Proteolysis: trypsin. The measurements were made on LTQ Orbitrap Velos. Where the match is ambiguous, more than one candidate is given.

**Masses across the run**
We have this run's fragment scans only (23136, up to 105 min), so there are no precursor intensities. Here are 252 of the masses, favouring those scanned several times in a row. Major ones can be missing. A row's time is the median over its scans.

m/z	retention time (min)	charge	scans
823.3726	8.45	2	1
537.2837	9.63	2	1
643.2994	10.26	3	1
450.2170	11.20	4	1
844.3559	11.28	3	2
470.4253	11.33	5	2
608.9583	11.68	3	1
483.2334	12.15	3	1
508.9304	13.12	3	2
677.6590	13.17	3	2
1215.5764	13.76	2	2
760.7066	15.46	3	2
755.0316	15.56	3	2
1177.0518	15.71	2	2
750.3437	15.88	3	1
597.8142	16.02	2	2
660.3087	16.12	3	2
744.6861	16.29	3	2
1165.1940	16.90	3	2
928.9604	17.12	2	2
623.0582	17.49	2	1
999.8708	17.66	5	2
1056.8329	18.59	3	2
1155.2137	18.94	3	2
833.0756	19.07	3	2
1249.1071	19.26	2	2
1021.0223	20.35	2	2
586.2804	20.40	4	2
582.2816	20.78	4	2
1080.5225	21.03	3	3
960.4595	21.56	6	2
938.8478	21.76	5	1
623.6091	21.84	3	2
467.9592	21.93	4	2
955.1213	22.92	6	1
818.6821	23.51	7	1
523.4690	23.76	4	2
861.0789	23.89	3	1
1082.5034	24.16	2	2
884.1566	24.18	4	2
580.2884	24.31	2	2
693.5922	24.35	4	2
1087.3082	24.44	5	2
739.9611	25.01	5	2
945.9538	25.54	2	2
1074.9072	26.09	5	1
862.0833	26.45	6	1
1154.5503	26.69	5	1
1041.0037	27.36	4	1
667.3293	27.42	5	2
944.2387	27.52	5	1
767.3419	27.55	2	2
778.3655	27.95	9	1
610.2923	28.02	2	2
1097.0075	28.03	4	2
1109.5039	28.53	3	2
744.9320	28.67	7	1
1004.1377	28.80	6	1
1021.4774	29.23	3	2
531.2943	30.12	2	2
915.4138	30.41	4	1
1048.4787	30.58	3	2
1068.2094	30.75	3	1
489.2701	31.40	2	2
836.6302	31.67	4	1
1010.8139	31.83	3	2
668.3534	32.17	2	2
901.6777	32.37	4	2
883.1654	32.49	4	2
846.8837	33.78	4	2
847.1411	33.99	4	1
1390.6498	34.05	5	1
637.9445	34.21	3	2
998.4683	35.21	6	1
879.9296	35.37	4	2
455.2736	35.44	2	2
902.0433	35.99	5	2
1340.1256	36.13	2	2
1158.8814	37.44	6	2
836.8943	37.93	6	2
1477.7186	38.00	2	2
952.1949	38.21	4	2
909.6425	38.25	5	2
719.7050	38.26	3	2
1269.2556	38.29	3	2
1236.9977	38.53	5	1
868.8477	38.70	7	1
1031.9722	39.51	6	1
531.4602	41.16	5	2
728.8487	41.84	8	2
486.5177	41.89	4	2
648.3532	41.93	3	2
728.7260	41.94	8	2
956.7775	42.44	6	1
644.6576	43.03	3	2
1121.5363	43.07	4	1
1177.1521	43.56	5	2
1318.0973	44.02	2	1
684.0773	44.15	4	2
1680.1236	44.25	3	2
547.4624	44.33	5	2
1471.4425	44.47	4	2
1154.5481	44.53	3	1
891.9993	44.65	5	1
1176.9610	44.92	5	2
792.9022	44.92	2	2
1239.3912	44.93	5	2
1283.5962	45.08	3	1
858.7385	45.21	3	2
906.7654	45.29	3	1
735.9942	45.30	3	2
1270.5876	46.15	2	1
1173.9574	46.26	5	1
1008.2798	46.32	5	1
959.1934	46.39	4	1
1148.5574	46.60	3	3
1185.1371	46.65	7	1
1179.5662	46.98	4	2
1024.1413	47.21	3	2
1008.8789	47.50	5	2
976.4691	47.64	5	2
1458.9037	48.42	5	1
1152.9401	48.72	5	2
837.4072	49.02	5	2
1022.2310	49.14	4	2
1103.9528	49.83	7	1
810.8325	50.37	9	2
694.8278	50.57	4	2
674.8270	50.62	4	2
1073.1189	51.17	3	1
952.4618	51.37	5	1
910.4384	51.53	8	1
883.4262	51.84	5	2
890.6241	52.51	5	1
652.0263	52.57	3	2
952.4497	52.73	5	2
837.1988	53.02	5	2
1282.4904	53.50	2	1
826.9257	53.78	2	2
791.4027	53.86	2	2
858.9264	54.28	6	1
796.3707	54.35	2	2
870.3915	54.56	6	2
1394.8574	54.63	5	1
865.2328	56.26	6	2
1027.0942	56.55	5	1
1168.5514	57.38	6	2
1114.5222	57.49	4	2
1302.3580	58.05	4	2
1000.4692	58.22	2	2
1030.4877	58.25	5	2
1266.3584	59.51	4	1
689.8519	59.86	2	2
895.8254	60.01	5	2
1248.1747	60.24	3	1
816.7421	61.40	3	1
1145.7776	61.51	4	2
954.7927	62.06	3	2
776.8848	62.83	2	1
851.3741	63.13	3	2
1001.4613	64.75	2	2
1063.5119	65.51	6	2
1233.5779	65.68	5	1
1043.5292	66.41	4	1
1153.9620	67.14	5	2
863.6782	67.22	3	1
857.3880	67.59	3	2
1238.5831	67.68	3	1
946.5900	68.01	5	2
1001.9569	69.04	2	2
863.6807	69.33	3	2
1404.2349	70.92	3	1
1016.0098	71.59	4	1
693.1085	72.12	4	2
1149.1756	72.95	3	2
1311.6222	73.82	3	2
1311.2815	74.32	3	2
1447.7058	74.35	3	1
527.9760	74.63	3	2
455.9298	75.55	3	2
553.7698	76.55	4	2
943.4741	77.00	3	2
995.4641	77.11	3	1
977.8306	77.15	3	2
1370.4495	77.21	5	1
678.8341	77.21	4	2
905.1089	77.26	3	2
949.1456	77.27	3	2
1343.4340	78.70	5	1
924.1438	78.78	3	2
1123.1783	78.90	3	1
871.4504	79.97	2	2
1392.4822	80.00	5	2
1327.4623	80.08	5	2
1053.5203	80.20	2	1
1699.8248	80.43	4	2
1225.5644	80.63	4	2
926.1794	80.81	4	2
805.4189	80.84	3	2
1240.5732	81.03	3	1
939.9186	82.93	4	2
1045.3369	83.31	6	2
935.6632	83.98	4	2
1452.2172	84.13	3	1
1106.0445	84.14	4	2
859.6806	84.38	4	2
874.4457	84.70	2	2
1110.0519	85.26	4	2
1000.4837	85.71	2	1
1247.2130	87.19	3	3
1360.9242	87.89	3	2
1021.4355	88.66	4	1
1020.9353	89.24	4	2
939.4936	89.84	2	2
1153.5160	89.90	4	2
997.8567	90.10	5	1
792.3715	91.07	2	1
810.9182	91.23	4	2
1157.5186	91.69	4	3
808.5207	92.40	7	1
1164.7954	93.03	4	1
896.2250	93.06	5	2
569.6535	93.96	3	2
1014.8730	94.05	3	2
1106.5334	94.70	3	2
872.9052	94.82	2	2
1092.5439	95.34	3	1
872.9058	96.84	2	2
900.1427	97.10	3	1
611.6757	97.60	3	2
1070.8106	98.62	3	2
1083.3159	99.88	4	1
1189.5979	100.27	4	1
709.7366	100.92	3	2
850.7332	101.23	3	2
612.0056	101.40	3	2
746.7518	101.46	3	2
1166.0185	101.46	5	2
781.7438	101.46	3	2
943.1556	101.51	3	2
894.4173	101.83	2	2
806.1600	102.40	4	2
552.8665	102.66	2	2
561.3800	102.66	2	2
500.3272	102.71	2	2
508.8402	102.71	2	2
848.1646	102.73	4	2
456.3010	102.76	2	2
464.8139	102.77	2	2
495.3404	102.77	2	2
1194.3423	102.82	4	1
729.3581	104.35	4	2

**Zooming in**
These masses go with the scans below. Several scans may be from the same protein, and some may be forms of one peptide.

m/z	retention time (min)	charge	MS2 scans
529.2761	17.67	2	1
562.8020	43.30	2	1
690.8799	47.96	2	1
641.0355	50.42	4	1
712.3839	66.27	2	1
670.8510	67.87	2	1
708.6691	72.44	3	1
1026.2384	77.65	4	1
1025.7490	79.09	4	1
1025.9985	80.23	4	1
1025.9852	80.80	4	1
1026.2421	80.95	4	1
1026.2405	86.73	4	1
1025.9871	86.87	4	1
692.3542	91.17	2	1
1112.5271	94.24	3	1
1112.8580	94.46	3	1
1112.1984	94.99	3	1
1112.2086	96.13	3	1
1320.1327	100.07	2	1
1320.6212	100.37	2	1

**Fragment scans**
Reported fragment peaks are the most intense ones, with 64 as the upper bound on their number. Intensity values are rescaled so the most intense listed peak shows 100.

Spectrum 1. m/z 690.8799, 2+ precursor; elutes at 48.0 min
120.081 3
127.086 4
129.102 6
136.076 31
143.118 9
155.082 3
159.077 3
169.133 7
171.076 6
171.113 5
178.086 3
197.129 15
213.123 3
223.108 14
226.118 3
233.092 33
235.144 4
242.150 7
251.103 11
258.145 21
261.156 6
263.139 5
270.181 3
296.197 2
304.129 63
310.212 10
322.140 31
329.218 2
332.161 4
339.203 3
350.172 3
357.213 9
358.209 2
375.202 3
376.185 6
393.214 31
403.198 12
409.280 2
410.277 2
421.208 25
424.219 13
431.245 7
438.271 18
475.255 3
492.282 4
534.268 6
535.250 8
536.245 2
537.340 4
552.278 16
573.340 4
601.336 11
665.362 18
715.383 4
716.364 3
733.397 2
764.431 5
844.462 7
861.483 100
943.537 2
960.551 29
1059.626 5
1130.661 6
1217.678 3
Peak assignments: y2 (261.156); y3 (424.219); y4 (552.278); y5 (665.362); y6 (764.431); y7 (861.483); y7 2+ (431.245); y8 (960.551); y9 (1059.626); y10 (1130.661); y11 (1217.678); b2 (251.103); b3 (322.140); b4 (421.208); y1-H2O (129.102); y4-H2O (534.268); y4-NH3 (535.250); y7-NH3 (844.462); b2-H2O (233.092); b3-H2O (304.129); b4-H2O (403.198); a2 (223.108); a4 (393.214); int(AV-CO) (143.118); int(SA) (159.077); int(VP-CO) (169.133); int(AV) (171.113); int(VP) (197.129); int(IQ) (242.150); int(SAV) (258.145); int(AVV) (270.181); int(VVP) (296.197); int(PVI) (310.212); int(SAVV) (357.213); int(VPVI) (409.280); int(PVIQ) (438.271); int(PVIQY) (601.336); int(PVIQYN) (715.383); imm(Y) (136.076)
Best match: YSAVVPVIQYNK
How sure: 99%

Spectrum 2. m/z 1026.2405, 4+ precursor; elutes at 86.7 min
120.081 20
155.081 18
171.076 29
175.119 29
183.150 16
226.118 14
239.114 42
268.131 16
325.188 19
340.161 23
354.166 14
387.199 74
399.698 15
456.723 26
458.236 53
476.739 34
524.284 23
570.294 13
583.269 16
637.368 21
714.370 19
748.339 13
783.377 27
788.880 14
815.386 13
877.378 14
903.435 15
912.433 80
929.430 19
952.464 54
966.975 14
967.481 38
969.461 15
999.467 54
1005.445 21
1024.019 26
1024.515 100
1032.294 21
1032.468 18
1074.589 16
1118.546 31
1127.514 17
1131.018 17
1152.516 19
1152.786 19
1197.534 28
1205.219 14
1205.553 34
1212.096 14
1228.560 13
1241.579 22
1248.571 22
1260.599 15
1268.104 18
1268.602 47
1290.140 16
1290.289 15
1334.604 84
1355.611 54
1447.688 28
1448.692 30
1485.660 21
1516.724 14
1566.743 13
Peak assignments: y1 (175.119); y3 (387.199); y4 (458.236); y7 (815.386); y8 (912.433); y8 2+ (456.723); y9 (999.467); y10 (1127.514); y11 (1241.579); y12 (1355.611); y14 2+ (783.377); b2 (239.114); b3 (340.161); b5 (524.284); b6 (637.368); b18 2+ (967.481); b19 2+ (1024.019); b24 2+ (1268.602); y24-NH3 2+ (1260.599); y28-H2O 2+ (1516.724); int(PG) (155.081); int(NPI) (325.188); imm(F) (120.081); b19 2+ 13C (1024.515)
Best match: THTIAINN[+0.9840]ANTFQHQLGALGC[+57.0215]SANPINNQSPGNWAPDR isolated at M+1
How sure: 85%

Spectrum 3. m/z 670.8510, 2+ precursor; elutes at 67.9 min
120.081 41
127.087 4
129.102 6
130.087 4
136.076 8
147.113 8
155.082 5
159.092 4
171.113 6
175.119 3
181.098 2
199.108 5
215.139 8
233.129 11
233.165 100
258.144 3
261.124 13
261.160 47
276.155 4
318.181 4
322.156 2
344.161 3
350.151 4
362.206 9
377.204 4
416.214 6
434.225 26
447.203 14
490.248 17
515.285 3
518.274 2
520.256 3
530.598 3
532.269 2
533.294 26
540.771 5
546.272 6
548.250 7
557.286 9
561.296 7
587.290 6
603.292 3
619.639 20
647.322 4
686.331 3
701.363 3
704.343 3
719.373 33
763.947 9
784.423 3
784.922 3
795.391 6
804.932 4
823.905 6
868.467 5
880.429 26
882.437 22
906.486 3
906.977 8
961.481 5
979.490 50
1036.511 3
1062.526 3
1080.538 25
Peak assignments: y1 (147.113); y2 (276.155); y3 (377.204); y4 (434.225); y5 (533.294); y6 (719.373); y7 (882.437); y8 (979.490); y8 2+ (490.248); y9 (1080.538); y9 2+ (540.771); b2 (261.160); b3 (362.206); y1-H2O (129.102); y1-NH3 (130.087); y2-H2O (258.144); y4-H2O (416.214); y5-H2O (515.285); y6-H2O (701.363); y8-H2O (961.481); y9-H2O (1062.526); a2 (233.165); int(TP-CO) (171.113); int(TP-H2O) (181.098); int(TP) (199.108); int(IT) (215.139); int(PY-CO) (233.129); int(PY) (261.124); int(YW-CO) (322.156); int(YW) (350.151); int(PYW) (447.203); int(PYWV) (546.272); int(TPYW) (548.250); int(PYWVG) (603.292); int(PYWVGT) (704.343); imm(F) (120.081); imm(Y) (136.076); imm(W) (159.092)
Best match: FITPYWVGTEK
How sure: 99%

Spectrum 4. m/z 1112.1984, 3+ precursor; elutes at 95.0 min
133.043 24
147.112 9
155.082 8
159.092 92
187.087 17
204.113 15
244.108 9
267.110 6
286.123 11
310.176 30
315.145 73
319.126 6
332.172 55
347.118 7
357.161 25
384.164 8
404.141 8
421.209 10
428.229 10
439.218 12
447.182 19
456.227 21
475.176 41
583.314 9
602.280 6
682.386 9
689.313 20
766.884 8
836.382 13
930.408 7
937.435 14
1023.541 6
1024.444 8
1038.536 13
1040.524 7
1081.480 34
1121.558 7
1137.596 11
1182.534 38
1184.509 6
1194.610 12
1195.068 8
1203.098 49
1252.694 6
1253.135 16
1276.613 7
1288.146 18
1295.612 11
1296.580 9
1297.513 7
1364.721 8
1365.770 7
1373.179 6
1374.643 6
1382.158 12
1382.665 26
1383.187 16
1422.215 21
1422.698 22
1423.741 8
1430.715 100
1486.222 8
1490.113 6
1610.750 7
Peak assignments: y1 (147.112); y2 (310.176); y3 (439.218); y4 (602.280); y5 (689.313); y6 (836.382); y7 (937.435); y9 (1081.480); y10 (1182.534); y11 (1295.612); y12 (1382.665); y14 (1610.750); y21 2+ (1203.098); y23 2+ (1288.146); y26 2+ (1430.715); b3 (315.145); b4 (475.176); b9 (930.408); y3-H2O (421.209); y25-H2O 2+ (1373.179); y26-NH3 2+ (1422.215); a4 (447.182); int(PG) (155.082); int(GW) (244.108); int(PGM) (286.123); int(WC[+57.0215]) (347.118); int(PGMA) (357.161); int(GWC[+57.0215]) (404.141); int(PGMAV) (456.227); int(PTRIDV) (682.386); imm(C(cam)) (133.043); imm(W) (159.092)
Best match: AGWC[+57.0215]PGMAVPTRIDVLNNSLTGSTFSYEYK
How sure: 99%

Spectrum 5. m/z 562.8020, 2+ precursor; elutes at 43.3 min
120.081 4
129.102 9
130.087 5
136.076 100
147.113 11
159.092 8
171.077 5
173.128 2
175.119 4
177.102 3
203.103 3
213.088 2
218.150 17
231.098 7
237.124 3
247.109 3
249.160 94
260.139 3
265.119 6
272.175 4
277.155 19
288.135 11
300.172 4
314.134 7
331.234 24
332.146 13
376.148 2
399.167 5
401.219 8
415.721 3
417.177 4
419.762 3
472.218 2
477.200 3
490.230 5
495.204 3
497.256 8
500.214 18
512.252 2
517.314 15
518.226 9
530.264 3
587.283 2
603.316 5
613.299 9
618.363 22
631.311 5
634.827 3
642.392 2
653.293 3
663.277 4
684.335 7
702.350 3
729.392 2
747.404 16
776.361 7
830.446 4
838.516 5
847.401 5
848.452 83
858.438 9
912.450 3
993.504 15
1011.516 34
Peak assignments: y1 (147.113); y2 (218.150); y3 (331.234); y4 (517.314); y5 (618.363); y6 (747.404); y7 (848.452); y8 (1011.516); b2 (277.155); y1-H2O (129.102); y1-NH3 (130.087); y6-H2O (729.392); y7-H2O (830.446); y7-H2O 2+ (415.721); y8-H2O (993.504); y8-H2O 2+ (497.256); b6-H2O (776.361); a2 (249.160); int(TE-CO) (203.103); int(TE-H2O) (213.088); int(TE) (231.098); int(YT-CO) (237.124); int(YT-H2O) (247.109); int(TW-CO) (260.139); int(YT) (265.119); int(WL-CO) (272.175); int(TW) (288.135); int(WL) (300.172); int(TET-H2O) (314.134); int(TET) (332.146); int(ETW-H2O) (399.167); int(TWL) (401.219); int(ETW) (417.177); int(TETW) (518.226); int(ETWL) (530.264); imm(Y) (136.076); imm(W) (159.092)
Best match: IYTETWLAK
How sure: 99%

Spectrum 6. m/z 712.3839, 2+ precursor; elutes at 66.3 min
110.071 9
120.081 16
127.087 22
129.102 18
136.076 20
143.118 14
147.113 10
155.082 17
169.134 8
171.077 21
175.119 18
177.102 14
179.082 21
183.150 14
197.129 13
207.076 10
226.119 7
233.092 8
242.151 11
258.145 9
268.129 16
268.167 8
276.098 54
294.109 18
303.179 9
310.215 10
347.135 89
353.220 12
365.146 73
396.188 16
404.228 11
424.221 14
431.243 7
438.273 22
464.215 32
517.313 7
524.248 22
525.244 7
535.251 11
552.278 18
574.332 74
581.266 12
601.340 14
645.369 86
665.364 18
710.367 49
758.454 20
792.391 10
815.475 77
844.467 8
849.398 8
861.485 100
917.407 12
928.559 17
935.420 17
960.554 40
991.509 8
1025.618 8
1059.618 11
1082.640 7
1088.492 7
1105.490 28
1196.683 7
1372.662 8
Against scan 1, this peptide measures about 43.01 Da heavier. Recurring here: scan 1's y3, y4, y5, y7, y7 2+, y8 and y9. Moved by the same mass: that scan's b2 to 294.109, b3 to 365.146, b4 to 464.215.
Peak assignments: y1 (147.113); y3 (424.221); y4 (552.278); y5 (665.364); y7 (861.485); y7 2+ (431.243); y8 (960.554); y9 (1059.618); b1 (207.076); b2 (294.109); b3 (365.146); b4 (464.215); y1-H2O (129.102); y4-NH3 (535.251); b2-H2O (276.098); b3-H2O (347.135); a1 (179.082); int(SAV) (258.145); int(PVI) (310.215); int(PVIQ) (438.273); int(PVIQY) (601.340); imm(Y) (136.076)
Best match: [+43.0058]-YSAVVPVIQYNK
How sure: 90%

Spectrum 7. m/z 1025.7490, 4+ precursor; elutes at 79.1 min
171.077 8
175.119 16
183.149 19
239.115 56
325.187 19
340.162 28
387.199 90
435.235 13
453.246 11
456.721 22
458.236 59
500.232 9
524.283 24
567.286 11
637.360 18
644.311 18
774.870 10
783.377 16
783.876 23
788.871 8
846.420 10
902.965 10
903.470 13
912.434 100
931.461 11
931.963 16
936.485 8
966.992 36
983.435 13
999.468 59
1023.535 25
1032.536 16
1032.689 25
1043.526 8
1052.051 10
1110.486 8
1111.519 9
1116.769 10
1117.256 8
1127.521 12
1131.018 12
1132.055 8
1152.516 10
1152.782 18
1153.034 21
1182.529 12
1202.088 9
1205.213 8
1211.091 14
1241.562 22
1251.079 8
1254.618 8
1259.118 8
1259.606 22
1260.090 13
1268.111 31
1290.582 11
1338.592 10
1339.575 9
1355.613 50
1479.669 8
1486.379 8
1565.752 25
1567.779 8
Peak assignments: y1 (175.119); y3 (387.199); y4 (458.236); y5 (644.311); y8 (912.434); y8 2+ (456.721); y9 (999.468); y9 2+ (500.232); y10 (1127.521); y11 (1241.562); y12 (1355.613); y14 (1565.752); y14 2+ (783.377); b2 (239.115); b3 (340.162); b4 (453.246); b5 (524.283); b6 (637.360); b9 (936.485); b15 2+ (846.420); b16 2+ (902.965); b17 2+ (931.461); b18 2+ (966.992); b19 2+ (1023.535); b20 2+ (1052.051); b21 2+ (1132.055); b23 2+ (1211.091); b24 2+ (1268.111); y10-NH3 (1110.486); y12-NH3 (1338.592); y14-NH3 2+ (774.870); y21-NH3 2+ (1111.519); y24-H2O 2+ (1260.090); b4-H2O (435.235); b10-H2O (1032.536); b11-H2O 2+ (567.286); b20-NH3 2+ (1043.526); b23-H2O 2+ (1202.088); b24-H2O 2+ (1259.118); b24-NH3 2+ (1259.606); int(NPI) (325.187); y14 2+ 13C (783.876); b16 2+ 13C (903.470); b17 2+ 13C (931.963)
Best match: THTIAINNANTFQHQLGALGC[+57.0215]SANPINNQSPGNWAPDR
How sure: 99%

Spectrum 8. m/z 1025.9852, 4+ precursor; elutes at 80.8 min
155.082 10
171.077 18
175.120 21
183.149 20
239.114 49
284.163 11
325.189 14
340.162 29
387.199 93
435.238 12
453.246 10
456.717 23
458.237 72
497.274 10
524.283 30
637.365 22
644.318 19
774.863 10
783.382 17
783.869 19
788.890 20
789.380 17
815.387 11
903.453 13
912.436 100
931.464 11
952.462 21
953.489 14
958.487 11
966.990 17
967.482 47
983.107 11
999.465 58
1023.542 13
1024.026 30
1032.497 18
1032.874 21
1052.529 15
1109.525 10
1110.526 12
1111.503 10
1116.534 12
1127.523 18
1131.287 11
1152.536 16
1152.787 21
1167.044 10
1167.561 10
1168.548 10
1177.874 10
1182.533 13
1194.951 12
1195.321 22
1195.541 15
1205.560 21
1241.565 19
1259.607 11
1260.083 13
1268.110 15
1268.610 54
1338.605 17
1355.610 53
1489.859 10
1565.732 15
Peak assignments: y1 (175.120); y3 (387.199); y4 (458.237); y5 (644.318); y7 (815.387); y8 (912.436); y8 2+ (456.717); y9 (999.465); y10 (1127.523); y11 (1241.565); y12 (1355.610); y14 (1565.732); y14 2+ (783.382); b2 (239.114); b3 (340.162); b4 (453.246); b5 (524.283); b6 (637.365); b16 2+ (903.453); b18 2+ (967.482); b19 2+ (1024.026); b20 2+ (1052.529); b24 2+ (1268.610); y10-H2O (1109.525); y14-NH3 2+ (774.863); y21-NH3 2+ (1111.503); b4-H2O (435.238); b18-H2O 2+ (958.487); b22-NH3 2+ (1167.561); b24-H2O 2+ (1259.607); b24-NH3 2+ (1260.083); int(PG) (155.082); int(NPI) (325.189); y10-H2O 13C (1110.526)
Best match: THTIAINNAN[+0.9840]TFQHQLGALGC[+57.0215]SANPINNQSPGNWAPDR
How sure: 30%
Competing matches: THTIAINN[+0.9840]ANTFQHQLGALGC[+57.0215]SANPINNQSPGNWAPDR - 25%; THTIAIN[+0.9840]NANTFQHQLGALGC[+57.0215]SANPINNQSPGNWAPDR - 20%; THTIAINNANTFQ[+0.9840]HQLGALGC[+57.0215]SANPINNQSPGNWAPDR - 10%

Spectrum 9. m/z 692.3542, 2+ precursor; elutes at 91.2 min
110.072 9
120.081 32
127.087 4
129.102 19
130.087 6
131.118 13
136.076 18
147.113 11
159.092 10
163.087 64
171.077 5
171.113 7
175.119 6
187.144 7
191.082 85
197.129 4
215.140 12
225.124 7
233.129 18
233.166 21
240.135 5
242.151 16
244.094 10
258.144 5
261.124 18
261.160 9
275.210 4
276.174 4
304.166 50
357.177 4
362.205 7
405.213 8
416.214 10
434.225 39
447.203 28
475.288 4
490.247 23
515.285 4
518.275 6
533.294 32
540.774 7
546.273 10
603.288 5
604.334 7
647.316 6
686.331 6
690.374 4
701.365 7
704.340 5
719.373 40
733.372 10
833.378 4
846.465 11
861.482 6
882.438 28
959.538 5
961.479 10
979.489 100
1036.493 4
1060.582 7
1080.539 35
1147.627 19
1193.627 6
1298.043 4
Compared with scan 3, this peptide measures about 43.01 Da heavier. The peaks in common include that scan's y4, y5, y6, y7, y8, y8 2+, y9 and y9 2+. Moved by the same mass: scan 3's b2 to 304.166, b3 to 405.213.
Peak assignments: y1 (147.113); y4 (434.225); y5 (533.294); y6 (719.373); y7 (882.438); y8 (979.489); y8 2+ (490.247); y9 (1080.539); y9 2+ (540.774); y10 (1193.627); b1 (191.082); b2 (304.166); b3 (405.213); y1-H2O (129.102); y1-NH3 (130.087); y2-H2O (258.144); y4-H2O (416.214); y5-H2O (515.285); y6-H2O (701.365); y8-H2O (961.479); b5-H2O (647.316); a1 (163.087); a2 (276.174); int(IT-CO) (187.144); int(IT-H2O) (197.129); int(IT) (215.140); int(PY-CO) (233.129); int(PY) (261.124); int(PYW) (447.203); int(PYWV) (546.273); int(PYWVGT) (704.340); imm(F) (120.081); imm(Y) (136.076); imm(W) (159.092)
Best match: [+43.0058]-FITPYWVGTEK
How sure: 90%

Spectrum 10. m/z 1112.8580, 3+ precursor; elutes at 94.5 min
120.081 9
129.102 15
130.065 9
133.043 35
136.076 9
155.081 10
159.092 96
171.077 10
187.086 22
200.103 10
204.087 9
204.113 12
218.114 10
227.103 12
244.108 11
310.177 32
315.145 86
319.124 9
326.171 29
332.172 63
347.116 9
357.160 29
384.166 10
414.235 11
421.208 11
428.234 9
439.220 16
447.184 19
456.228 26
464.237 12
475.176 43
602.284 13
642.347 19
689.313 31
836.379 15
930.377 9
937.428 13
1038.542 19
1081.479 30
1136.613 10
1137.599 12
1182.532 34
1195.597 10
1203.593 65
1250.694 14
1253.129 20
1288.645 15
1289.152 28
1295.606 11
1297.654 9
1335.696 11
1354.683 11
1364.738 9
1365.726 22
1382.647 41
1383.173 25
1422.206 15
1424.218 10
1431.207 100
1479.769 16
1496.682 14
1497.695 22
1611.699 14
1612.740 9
Peak assignments: y2 (310.177); y3 (439.220); y4 (602.284); y5 (689.313); y6 (836.379); y7 (937.428); y9 (1081.479); y10 (1182.532); y11 (1295.606); y12 (1382.647); y14 (1611.699); y21 2+ (1203.593); y22 2+ (1253.129); y23 2+ (1288.645); y26 2+ (1431.207); b3 (315.145); b4 (475.176); y1-H2O (129.102); y3-H2O (421.208); y26-H2O 2+ (1422.206); a4 (447.184); int(PG) (155.081); int(GW) (244.108); int(WC[+57.0215]-CO) (319.124); int(WC[+57.0215]) (347.116); int(PGMA) (357.160); int(PGMAV) (456.228); imm(F) (120.081); imm(C(cam)) (133.043); imm(Y) (136.076); imm(W) (159.092); y23 2+ 13C (1289.152)
Best match: AGWC[+57.0215]PGMAVPTRIDVLNN[+0.9840]SLTGSTFSYEYK isolated at M+1
How sure: 45%
Competing matches: AGWC[+57.0215]PGMAVPTRIDVLN[+0.9840]NSLTGSTFSYEYK isolated at M+1 - 40%

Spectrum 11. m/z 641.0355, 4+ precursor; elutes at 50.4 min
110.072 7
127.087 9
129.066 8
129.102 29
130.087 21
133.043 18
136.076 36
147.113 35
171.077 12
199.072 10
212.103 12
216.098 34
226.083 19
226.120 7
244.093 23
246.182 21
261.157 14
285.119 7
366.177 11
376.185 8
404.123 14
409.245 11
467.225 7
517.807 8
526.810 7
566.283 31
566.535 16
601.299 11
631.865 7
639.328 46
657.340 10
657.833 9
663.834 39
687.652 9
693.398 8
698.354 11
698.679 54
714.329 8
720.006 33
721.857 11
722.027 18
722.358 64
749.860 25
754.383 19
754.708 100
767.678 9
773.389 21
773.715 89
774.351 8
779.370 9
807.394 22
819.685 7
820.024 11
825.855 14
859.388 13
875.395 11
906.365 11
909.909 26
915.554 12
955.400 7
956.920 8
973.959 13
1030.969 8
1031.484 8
Peak assignments: y1 (147.113); y2 (246.182); y3 (409.245); y6 (693.398); y10 2+ (657.340); y11 2+ (721.857); y12 2+ (779.370); y13 2+ (859.388); y14 2+ (909.909); y15 2+ (973.959); y16 2+ (1030.969); y16 3+ (687.652); y17 3+ (720.006); b2 (244.093); b3 (404.123); y1-H2O (129.102); y1-NH3 (130.087); b2-H2O (226.083); a2 (216.098); imm(C(cam)) (133.043); imm(Y) (136.076)
Best match: NEC[+57.0215]PNKTC[+57.0215]DEWDRYANVYVK
How sure: 99%

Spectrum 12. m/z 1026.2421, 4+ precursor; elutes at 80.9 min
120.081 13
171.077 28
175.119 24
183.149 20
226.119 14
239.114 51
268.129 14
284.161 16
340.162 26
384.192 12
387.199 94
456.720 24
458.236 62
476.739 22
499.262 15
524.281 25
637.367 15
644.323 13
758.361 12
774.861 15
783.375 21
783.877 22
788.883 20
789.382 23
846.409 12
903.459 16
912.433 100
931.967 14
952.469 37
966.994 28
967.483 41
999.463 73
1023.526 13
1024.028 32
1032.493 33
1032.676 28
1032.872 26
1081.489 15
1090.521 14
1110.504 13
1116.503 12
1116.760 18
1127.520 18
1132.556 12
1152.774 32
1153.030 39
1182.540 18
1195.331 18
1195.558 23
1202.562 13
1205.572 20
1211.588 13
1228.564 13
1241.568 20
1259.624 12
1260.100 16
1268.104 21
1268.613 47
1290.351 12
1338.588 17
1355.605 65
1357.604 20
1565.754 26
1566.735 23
Peak assignments: y1 (175.119); y3 (387.199); y4 (458.236); y5 (644.323); y6 (758.361); y8 (912.433); y8 2+ (456.720); y9 (999.463); y10 (1127.520); y11 (1241.568); y12 (1355.605); y14 (1565.754); y14 2+ (783.375); b2 (239.114); b3 (340.162); b5 (524.281); b6 (637.367); b16 2+ (903.459); b17 2+ (931.967); b18 2+ (967.483); b19 2+ (1024.028); b21 2+ (1132.556); b23 2+ (1211.588); b24 2+ (1268.613); y10-NH3 (1110.504); y12-NH3 (1338.588); y14-NH3 2+ (774.861); b23-H2O 2+ (1202.562); b24-NH3 2+ (1260.100); imm(F) (120.081); y14 2+ 13C (783.877)
Best match: THTIAIN[+0.9840]NANTFQHQLGALGC[+57.0215]SANPINNQSPGNWAPDR isolated at M+1
How sure: 80%

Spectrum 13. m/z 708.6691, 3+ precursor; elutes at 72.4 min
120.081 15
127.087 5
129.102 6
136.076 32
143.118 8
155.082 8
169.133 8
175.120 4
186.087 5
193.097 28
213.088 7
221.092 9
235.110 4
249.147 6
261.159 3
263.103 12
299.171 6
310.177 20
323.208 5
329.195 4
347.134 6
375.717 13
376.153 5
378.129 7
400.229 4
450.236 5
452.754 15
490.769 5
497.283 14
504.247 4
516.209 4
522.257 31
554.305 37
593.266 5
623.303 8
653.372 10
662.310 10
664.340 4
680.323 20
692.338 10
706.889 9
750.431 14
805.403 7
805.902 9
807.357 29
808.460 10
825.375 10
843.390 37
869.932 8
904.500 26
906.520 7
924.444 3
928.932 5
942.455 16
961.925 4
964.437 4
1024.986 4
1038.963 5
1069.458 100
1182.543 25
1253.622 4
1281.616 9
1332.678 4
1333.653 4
Peak assignments: y2 (310.177); y4 (522.257); y5 (623.303); y6 (680.323); y7 (843.390); y8 (942.455); b5 (593.266); b6 (692.338); b7 (807.357); b9 (1069.458); b10 (1182.543); b11 (1281.616); y1-H2O (129.102); y4-H2O (504.247); y6-H2O (662.310); y7-H2O (825.375); y8-H2O (924.444); y17-H2O 2+ (1024.986); a6 (664.340); a11 (1253.622); int(YG-CO) (193.097); int(PD) (213.088); int(YG) (221.092); int(DF-CO) (235.110); int(DF) (263.103); int(PDY) (376.153); int(DFD) (378.129); imm(F) (120.081); imm(Y) (136.076)
Best match: GREYSVDFDIVYGTPDYK
How sure: 99%

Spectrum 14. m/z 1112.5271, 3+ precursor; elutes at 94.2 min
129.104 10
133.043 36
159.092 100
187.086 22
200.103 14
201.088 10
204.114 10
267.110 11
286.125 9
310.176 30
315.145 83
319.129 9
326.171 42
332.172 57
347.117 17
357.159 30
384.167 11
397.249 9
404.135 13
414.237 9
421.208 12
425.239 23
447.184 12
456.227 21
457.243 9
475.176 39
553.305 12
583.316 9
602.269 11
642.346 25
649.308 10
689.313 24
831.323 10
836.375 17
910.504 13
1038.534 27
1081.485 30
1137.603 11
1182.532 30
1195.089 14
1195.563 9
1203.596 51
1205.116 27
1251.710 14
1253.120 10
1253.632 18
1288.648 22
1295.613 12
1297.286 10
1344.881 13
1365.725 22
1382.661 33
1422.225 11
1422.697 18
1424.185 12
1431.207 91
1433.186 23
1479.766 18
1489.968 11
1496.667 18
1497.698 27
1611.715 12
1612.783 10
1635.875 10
Peak assignments: y2 (310.176); y5 (689.313); y6 (836.375); y9 (1081.485); y10 (1182.532); y11 (1295.613); y14 (1611.715); y21 2+ (1203.596); y22 2+ (1253.120); y23 2+ (1288.648); y26 2+ (1431.207); b3 (315.145); b4 (475.176); b8 (831.323); y1-H2O (129.104); y3-H2O (421.208); y21-NH3 2+ (1195.089); y26-NH3 2+ (1422.697); a4 (447.184); int(WC[+57.0215]) (347.117); int(PGMA) (357.159); int(PGMAV) (456.227); int(PTRID) (583.316); imm(C(cam)) (133.043); imm(W) (159.092); y22 2+ 13C (1253.632)
Best match: AGWC[+57.0215]PGMAVPTRIDVLNN[+0.9840]SLTGSTFSYEYK
How sure: 45%
Competing matches: AGWC[+57.0215]PGMAVPTRIDVLN[+0.9840]NSLTGSTFSYEYK - 40%

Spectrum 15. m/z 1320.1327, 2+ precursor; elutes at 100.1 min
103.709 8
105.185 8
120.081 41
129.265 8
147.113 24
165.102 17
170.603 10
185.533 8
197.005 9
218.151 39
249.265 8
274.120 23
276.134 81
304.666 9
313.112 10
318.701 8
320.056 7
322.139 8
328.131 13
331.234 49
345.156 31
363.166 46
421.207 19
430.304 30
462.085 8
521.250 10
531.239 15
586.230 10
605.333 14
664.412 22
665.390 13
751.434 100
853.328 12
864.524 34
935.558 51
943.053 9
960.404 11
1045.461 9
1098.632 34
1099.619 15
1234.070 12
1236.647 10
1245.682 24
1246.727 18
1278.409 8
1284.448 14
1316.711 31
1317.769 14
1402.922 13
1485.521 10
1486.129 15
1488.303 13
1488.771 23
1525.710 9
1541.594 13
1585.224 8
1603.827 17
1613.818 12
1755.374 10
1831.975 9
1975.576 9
Peak assignments: y1 (147.113); y2 (218.151); y3 (331.234); y4 (430.304); y6 (664.412); y7 (751.434); y8 (864.524); y9 (935.558); y10 (1098.632); y11 (1245.682); y12 (1316.711); y14 (1488.771); b2 (276.134); b3 (363.166); b3-H2O (345.156); b4-H2O (531.239); int(SW) (274.120); int(SSF) (322.139); int(SSFV) (421.207); imm(F) (120.081)
Best match: FQSWTNNGTN[+0.9840]GDAFYAISSFVIAK
How sure: 50%
Competing matches: FQSWTNNGTNGDAFYAISSFVIAK isolated at M+1 - 25%; FQSWTNN[+0.9840]GTNGDAFYAISSFVIAK - 10%

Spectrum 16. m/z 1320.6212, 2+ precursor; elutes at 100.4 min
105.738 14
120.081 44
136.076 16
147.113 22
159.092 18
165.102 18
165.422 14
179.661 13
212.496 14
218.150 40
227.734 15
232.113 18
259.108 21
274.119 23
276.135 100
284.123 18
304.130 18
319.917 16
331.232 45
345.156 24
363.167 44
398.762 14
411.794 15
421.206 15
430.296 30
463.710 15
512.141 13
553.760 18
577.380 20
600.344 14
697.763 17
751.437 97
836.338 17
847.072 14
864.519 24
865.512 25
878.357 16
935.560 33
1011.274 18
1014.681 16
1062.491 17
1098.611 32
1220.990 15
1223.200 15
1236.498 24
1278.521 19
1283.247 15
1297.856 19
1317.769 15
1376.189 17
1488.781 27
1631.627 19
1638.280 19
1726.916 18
Peak assignments: y1 (147.113); y2 (218.150); y3 (331.232); y4 (430.296); y5 (577.380); y7 (751.437); y8 (864.519); y9 (935.560); y10 (1098.611); y14 (1488.781); b2 (276.135); b3 (363.167); b2-NH3 (259.108); b3-H2O (345.156); int(SW) (274.119); int(SSFV) (421.206); imm(F) (120.081); imm(Y) (136.076); imm(W) (159.092)
Best match: FQSWTNN[+0.9840]GTN[+0.9840]GDAFYAISSFVIAK
How sure: 50%
Competing matches: FQSWTNN[+0.9840]GTNGDAFYAISSFVIAK isolated at M+1 - 20%; FQSWTN[+0.9840]NGTN[+0.9840]GDAFYAISSFVIAK - 10%; FQSWTN[+0.9840]N[+0.9840]GTNGDAFYAISSFVIAK - 10%

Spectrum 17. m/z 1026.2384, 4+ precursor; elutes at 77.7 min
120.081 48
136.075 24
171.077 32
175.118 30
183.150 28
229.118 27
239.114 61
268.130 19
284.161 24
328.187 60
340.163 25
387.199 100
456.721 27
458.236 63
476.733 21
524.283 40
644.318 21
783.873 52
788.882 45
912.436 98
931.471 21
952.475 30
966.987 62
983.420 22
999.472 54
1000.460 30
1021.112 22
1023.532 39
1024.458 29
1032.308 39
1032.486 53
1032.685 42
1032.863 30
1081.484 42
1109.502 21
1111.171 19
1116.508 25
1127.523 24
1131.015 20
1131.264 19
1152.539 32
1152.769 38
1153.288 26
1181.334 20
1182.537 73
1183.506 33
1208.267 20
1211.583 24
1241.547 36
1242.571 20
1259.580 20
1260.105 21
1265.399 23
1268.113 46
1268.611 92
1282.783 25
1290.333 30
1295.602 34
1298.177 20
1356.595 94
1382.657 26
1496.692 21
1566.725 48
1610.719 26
Peak assignments: y1 (175.118); y3 (387.199); y4 (458.236); y5 (644.318); y8 (912.436); y8 2+ (456.721); y9 (999.472); y10 (1127.523); y12 (1356.595); y14 (1566.725); y14 2+ (783.873); b2 (239.114); b3 (340.163); b5 (524.283); b17 2+ (931.471); b18 2+ (966.987); b19 2+ (1023.532); b24 2+ (1268.113); int(IN[+0.9840]) (229.118); imm(F) (120.081); b24 2+ 13C (1268.611)
Best match: THTIAINNANTFQHQLGALGC[+57.0215]SANPIN[+0.9840]NQSPGNWAPDR isolated at M+1
How sure: 55%
Competing matches: THTIAINNANTFQHQLGALGC[+57.0215]SAN[+0.9840]PINN[+0.9840]QSPGNWAPDR - 15%; THTIAINNANTFQHQLGALGC[+57.0215]SAN[+0.9840]PIN[+0.9840]NQSPGNWAPDR - 15%

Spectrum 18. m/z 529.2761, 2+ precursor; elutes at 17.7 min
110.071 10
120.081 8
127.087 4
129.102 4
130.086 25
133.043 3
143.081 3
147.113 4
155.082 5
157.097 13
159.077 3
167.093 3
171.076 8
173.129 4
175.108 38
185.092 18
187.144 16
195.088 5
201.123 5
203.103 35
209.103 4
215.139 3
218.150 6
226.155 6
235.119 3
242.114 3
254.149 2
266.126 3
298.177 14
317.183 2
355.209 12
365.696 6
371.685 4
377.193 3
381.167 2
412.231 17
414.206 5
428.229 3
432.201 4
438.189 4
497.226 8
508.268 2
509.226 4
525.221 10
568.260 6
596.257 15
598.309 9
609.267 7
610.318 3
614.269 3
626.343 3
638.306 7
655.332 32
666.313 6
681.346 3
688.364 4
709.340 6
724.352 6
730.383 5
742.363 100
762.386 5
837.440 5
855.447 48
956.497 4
Peak assignments: y1 (147.113); y2 (218.150); y3 (355.209); y4 (412.231); y5 (598.309); y6 (655.332); y7 (742.363); y7 2+ (371.685); y8 (855.447); y8 2+ (428.229); y9 (956.497); b2 (203.103); y1-H2O (129.102); y1-NH3 (130.086); y2-NH3 (201.123); y6-NH3 (638.306); y7-H2O (724.352); y8-H2O (837.440); b2-H2O (185.092); b3-H2O (298.177); a2 (175.108); int(GH-CO) (167.093); int(TI-CO) (187.144); int(GH) (195.088); int(HA) (209.103); int(TI) (215.139); int(GHA) (266.126); int(WGH) (381.167); int(GWGH) (438.189); imm(H) (110.071)
Best match: TTISGWGHAK
How sure: 99%

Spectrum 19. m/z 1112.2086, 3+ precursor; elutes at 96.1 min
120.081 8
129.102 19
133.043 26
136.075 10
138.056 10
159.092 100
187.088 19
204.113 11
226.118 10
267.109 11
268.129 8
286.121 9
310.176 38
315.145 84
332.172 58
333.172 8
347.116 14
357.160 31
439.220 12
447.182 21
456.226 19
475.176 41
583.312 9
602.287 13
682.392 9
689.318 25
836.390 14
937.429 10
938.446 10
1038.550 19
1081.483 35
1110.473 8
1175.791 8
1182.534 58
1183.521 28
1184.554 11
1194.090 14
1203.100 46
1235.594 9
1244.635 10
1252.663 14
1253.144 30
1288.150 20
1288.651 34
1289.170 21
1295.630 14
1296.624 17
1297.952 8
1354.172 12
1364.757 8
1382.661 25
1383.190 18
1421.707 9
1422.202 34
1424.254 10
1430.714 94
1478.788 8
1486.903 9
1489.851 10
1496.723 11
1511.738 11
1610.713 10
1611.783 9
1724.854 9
The same precursor as scan 4. Shared peaks include scan 4's y7, y9, y10, y11, y12, y21 2+, y23 2+ and y26 2+.
Peak assignments: y2 (310.176); y3 (439.220); y4 (602.287); y5 (689.318); y6 (836.390); y7 (937.429); y9 (1081.483); y10 (1182.534); y11 (1295.630); y12 (1382.661); y14 (1610.713); y21 2+ (1203.100); y23 2+ (1288.150); y26 2+ (1430.714); b3 (315.145); b4 (475.176); b15 (1611.783); b16 (1724.854); y1-H2O (129.102); y21-H2O 2+ (1194.090); y26-H2O 2+ (1421.707); y26-NH3 2+ (1422.202); b11-H2O (1110.473); a4 (447.182); int(PGM) (286.121); int(WC[+57.0215]) (347.116); int(PGMA) (357.160); int(PGMAV) (456.226); int(PTRIDV) (682.392); imm(F) (120.081); imm(C(cam)) (133.043); imm(Y) (136.075); imm(W) (159.092); y23 2+ 13C (1288.651); y11 13C (1296.624)
Best match: AGWC[+57.0215]PGMAVPTRIDVLNNSLTGSTFSYEYK
How sure: 90%

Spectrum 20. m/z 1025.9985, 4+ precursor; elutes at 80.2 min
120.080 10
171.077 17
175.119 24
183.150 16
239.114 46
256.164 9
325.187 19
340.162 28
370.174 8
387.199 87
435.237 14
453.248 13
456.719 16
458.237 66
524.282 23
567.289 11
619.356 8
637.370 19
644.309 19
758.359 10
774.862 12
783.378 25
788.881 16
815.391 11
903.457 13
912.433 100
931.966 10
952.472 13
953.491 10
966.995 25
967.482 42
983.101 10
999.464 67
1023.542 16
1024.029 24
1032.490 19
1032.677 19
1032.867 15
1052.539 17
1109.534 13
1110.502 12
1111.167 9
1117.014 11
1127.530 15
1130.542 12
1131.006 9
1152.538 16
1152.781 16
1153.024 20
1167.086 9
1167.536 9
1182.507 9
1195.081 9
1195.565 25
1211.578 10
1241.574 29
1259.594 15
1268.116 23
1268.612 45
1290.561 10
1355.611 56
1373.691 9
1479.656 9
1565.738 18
Peak assignments: y1 (175.119); y3 (387.199); y4 (458.237); y5 (644.309); y6 (758.359); y7 (815.391); y8 (912.433); y8 2+ (456.719); y9 (999.464); y10 (1127.530); y11 (1241.574); y12 (1355.611); y14 (1565.738); y14 2+ (783.378); b2 (239.114); b3 (340.162); b4 (453.248); b5 (524.282); b6 (637.370); b16 2+ (903.457); b17 2+ (931.966); b18 2+ (967.482); b19 2+ (1024.029); b20 2+ (1052.539); b23 2+ (1211.578); b24 2+ (1268.612); b26 2+ (1373.691); y3-NH3 (370.174); y10-H2O (1109.534); y10-NH3 (1110.502); y14-NH3 2+ (774.862); b4-H2O (435.237); b6-H2O (619.356); b22-NH3 2+ (1167.536); b24-H2O 2+ (1259.594); int(NPI) (325.187); int(PINNQ) (567.289); imm(F) (120.080)
Best match: THTIAINNAN[+0.9840]TFQHQLGALGC[+57.0215]SANPINNQSPGNWAPDR
How sure: 30%
Competing matches: THTIAINN[+0.9840]ANTFQHQLGALGC[+57.0215]SANPINNQSPGNWAPDR - 25%; THTIAIN[+0.9840]NANTFQHQLGALGC[+57.0215]SANPINNQSPGNWAPDR - 20%; THTIAINNANTFQ[+0.9840]HQLGALGC[+57.0215]SANPINNQSPGNWAPDR - 10%

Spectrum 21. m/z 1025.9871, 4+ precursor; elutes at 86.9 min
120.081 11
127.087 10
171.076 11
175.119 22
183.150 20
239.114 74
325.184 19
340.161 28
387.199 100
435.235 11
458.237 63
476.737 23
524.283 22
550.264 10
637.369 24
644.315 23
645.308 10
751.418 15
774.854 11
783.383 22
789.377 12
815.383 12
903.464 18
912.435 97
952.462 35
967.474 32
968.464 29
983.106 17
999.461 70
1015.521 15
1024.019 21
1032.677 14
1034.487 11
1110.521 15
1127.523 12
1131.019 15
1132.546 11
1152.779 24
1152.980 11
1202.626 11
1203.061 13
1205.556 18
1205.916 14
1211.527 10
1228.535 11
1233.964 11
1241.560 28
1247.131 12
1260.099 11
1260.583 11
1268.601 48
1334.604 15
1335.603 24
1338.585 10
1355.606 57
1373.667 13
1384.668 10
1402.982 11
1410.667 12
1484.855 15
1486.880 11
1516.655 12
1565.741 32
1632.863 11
Peak assignments: y1 (175.119); y3 (387.199); y4 (458.237); y5 (644.315); y7 (815.383); y8 (912.435); y9 (999.461); y10 (1127.523); y11 (1241.560); y12 (1355.606); y14 (1565.741); y14 2+ (783.383); b2 (239.114); b3 (340.161); b5 (524.283); b6 (637.369); b7 (751.418); b16 2+ (903.464); b18 2+ (967.474); b19 2+ (1024.019); b21 2+ (1132.546); b24 2+ (1268.601); b26 2+ (1373.667); y12-NH3 (1338.585); y14-NH3 2+ (774.854); y24-NH3 2+ (1260.583); b4-H2O (435.235); b10-NH3 (1034.487); b13-NH3 (1410.667); b19-NH3 2+ (1015.521); b23-NH3 2+ (1203.061); b24-NH3 2+ (1260.099); imm(F) (120.081)
Best match: THTIAINNAN[+0.9840]TFQHQLGALGC[+57.0215]SANPINNQSPGNWAPDR
How sure: 40%
Competing matches: THTIAINN[+0.9840]ANTFQHQLGALGC[+57.0215]SANPINNQSPGNWAPDR - 40%; THTIAIN[+0.9840]NANTFQHQLGALGC[+57.0215]SANPINNQSPGNWAPDR - 5%; THTIAINNANTFQ[+0.9840]HQLGALGC[+57.0215]SANPINNQSPGNWAPDR - 5%

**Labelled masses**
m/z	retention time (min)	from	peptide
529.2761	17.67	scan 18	TTISGWGHAK
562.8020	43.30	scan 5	IYTETWLAK
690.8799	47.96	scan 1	YSAVVPVIQYNK
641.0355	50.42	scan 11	NEC[+57.0215]PNKTC[+57.0215]DEWDRYANVYVK
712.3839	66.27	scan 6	[+43.0058]-YSAVVPVIQYNK
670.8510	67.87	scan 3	FITPYWVGTEK
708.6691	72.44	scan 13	GREYSVDFDIVYGTPDYK
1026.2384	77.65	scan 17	THTIAINNANTFQHQLGALGC[+57.0215]SANPIN[+0.9840]NQSPGNWAPDR isolated at M+1 (modification uncertain)
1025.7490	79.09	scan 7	THTIAINNANTFQHQLGALGC[+57.0215]SANPINNQSPGNWAPDR
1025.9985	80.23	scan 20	THTIAINNAN[+0.9840]TFQHQLGALGC[+57.0215]SANPINNQSPGNWAPDR (site uncertain)
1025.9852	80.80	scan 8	THTIAINNAN[+0.9840]TFQHQLGALGC[+57.0215]SANPINNQSPGNWAPDR (site uncertain)
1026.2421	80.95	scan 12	THTIAIN[+0.9840]NANTFQHQLGALGC[+57.0215]SANPINNQSPGNWAPDR isolated at M+1 (uncertain)
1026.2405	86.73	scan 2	THTIAINN[+0.9840]ANTFQHQLGALGC[+57.0215]SANPINNQSPGNWAPDR isolated at M+1
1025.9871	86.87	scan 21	THTIAINNAN[+0.9840]TFQHQLGALGC[+57.0215]SANPINNQSPGNWAPDR (site uncertain)
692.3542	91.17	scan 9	[+43.0058]-FITPYWVGTEK
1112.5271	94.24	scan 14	AGWC[+57.0215]PGMAVPTRIDVLNN[+0.9840]SLTGSTFSYEYK (site uncertain)
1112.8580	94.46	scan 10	AGWC[+57.0215]PGMAVPTRIDVLNN[+0.9840]SLTGSTFSYEYK isolated at M+1 (uncertain)
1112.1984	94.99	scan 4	AGWC[+57.0215]PGMAVPTRIDVLNNSLTGSTFSYEYK
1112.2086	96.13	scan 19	AGWC[+57.0215]PGMAVPTRIDVLNNSLTGSTFSYEYK
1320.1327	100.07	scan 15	FQSWTNNGTN[+0.9840]GDAFYAISSFVIAK (uncertain)
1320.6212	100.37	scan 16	FQSWTNN[+0.9840]GTN[+0.9840]GDAFYAISSFVIAK (modification uncertain)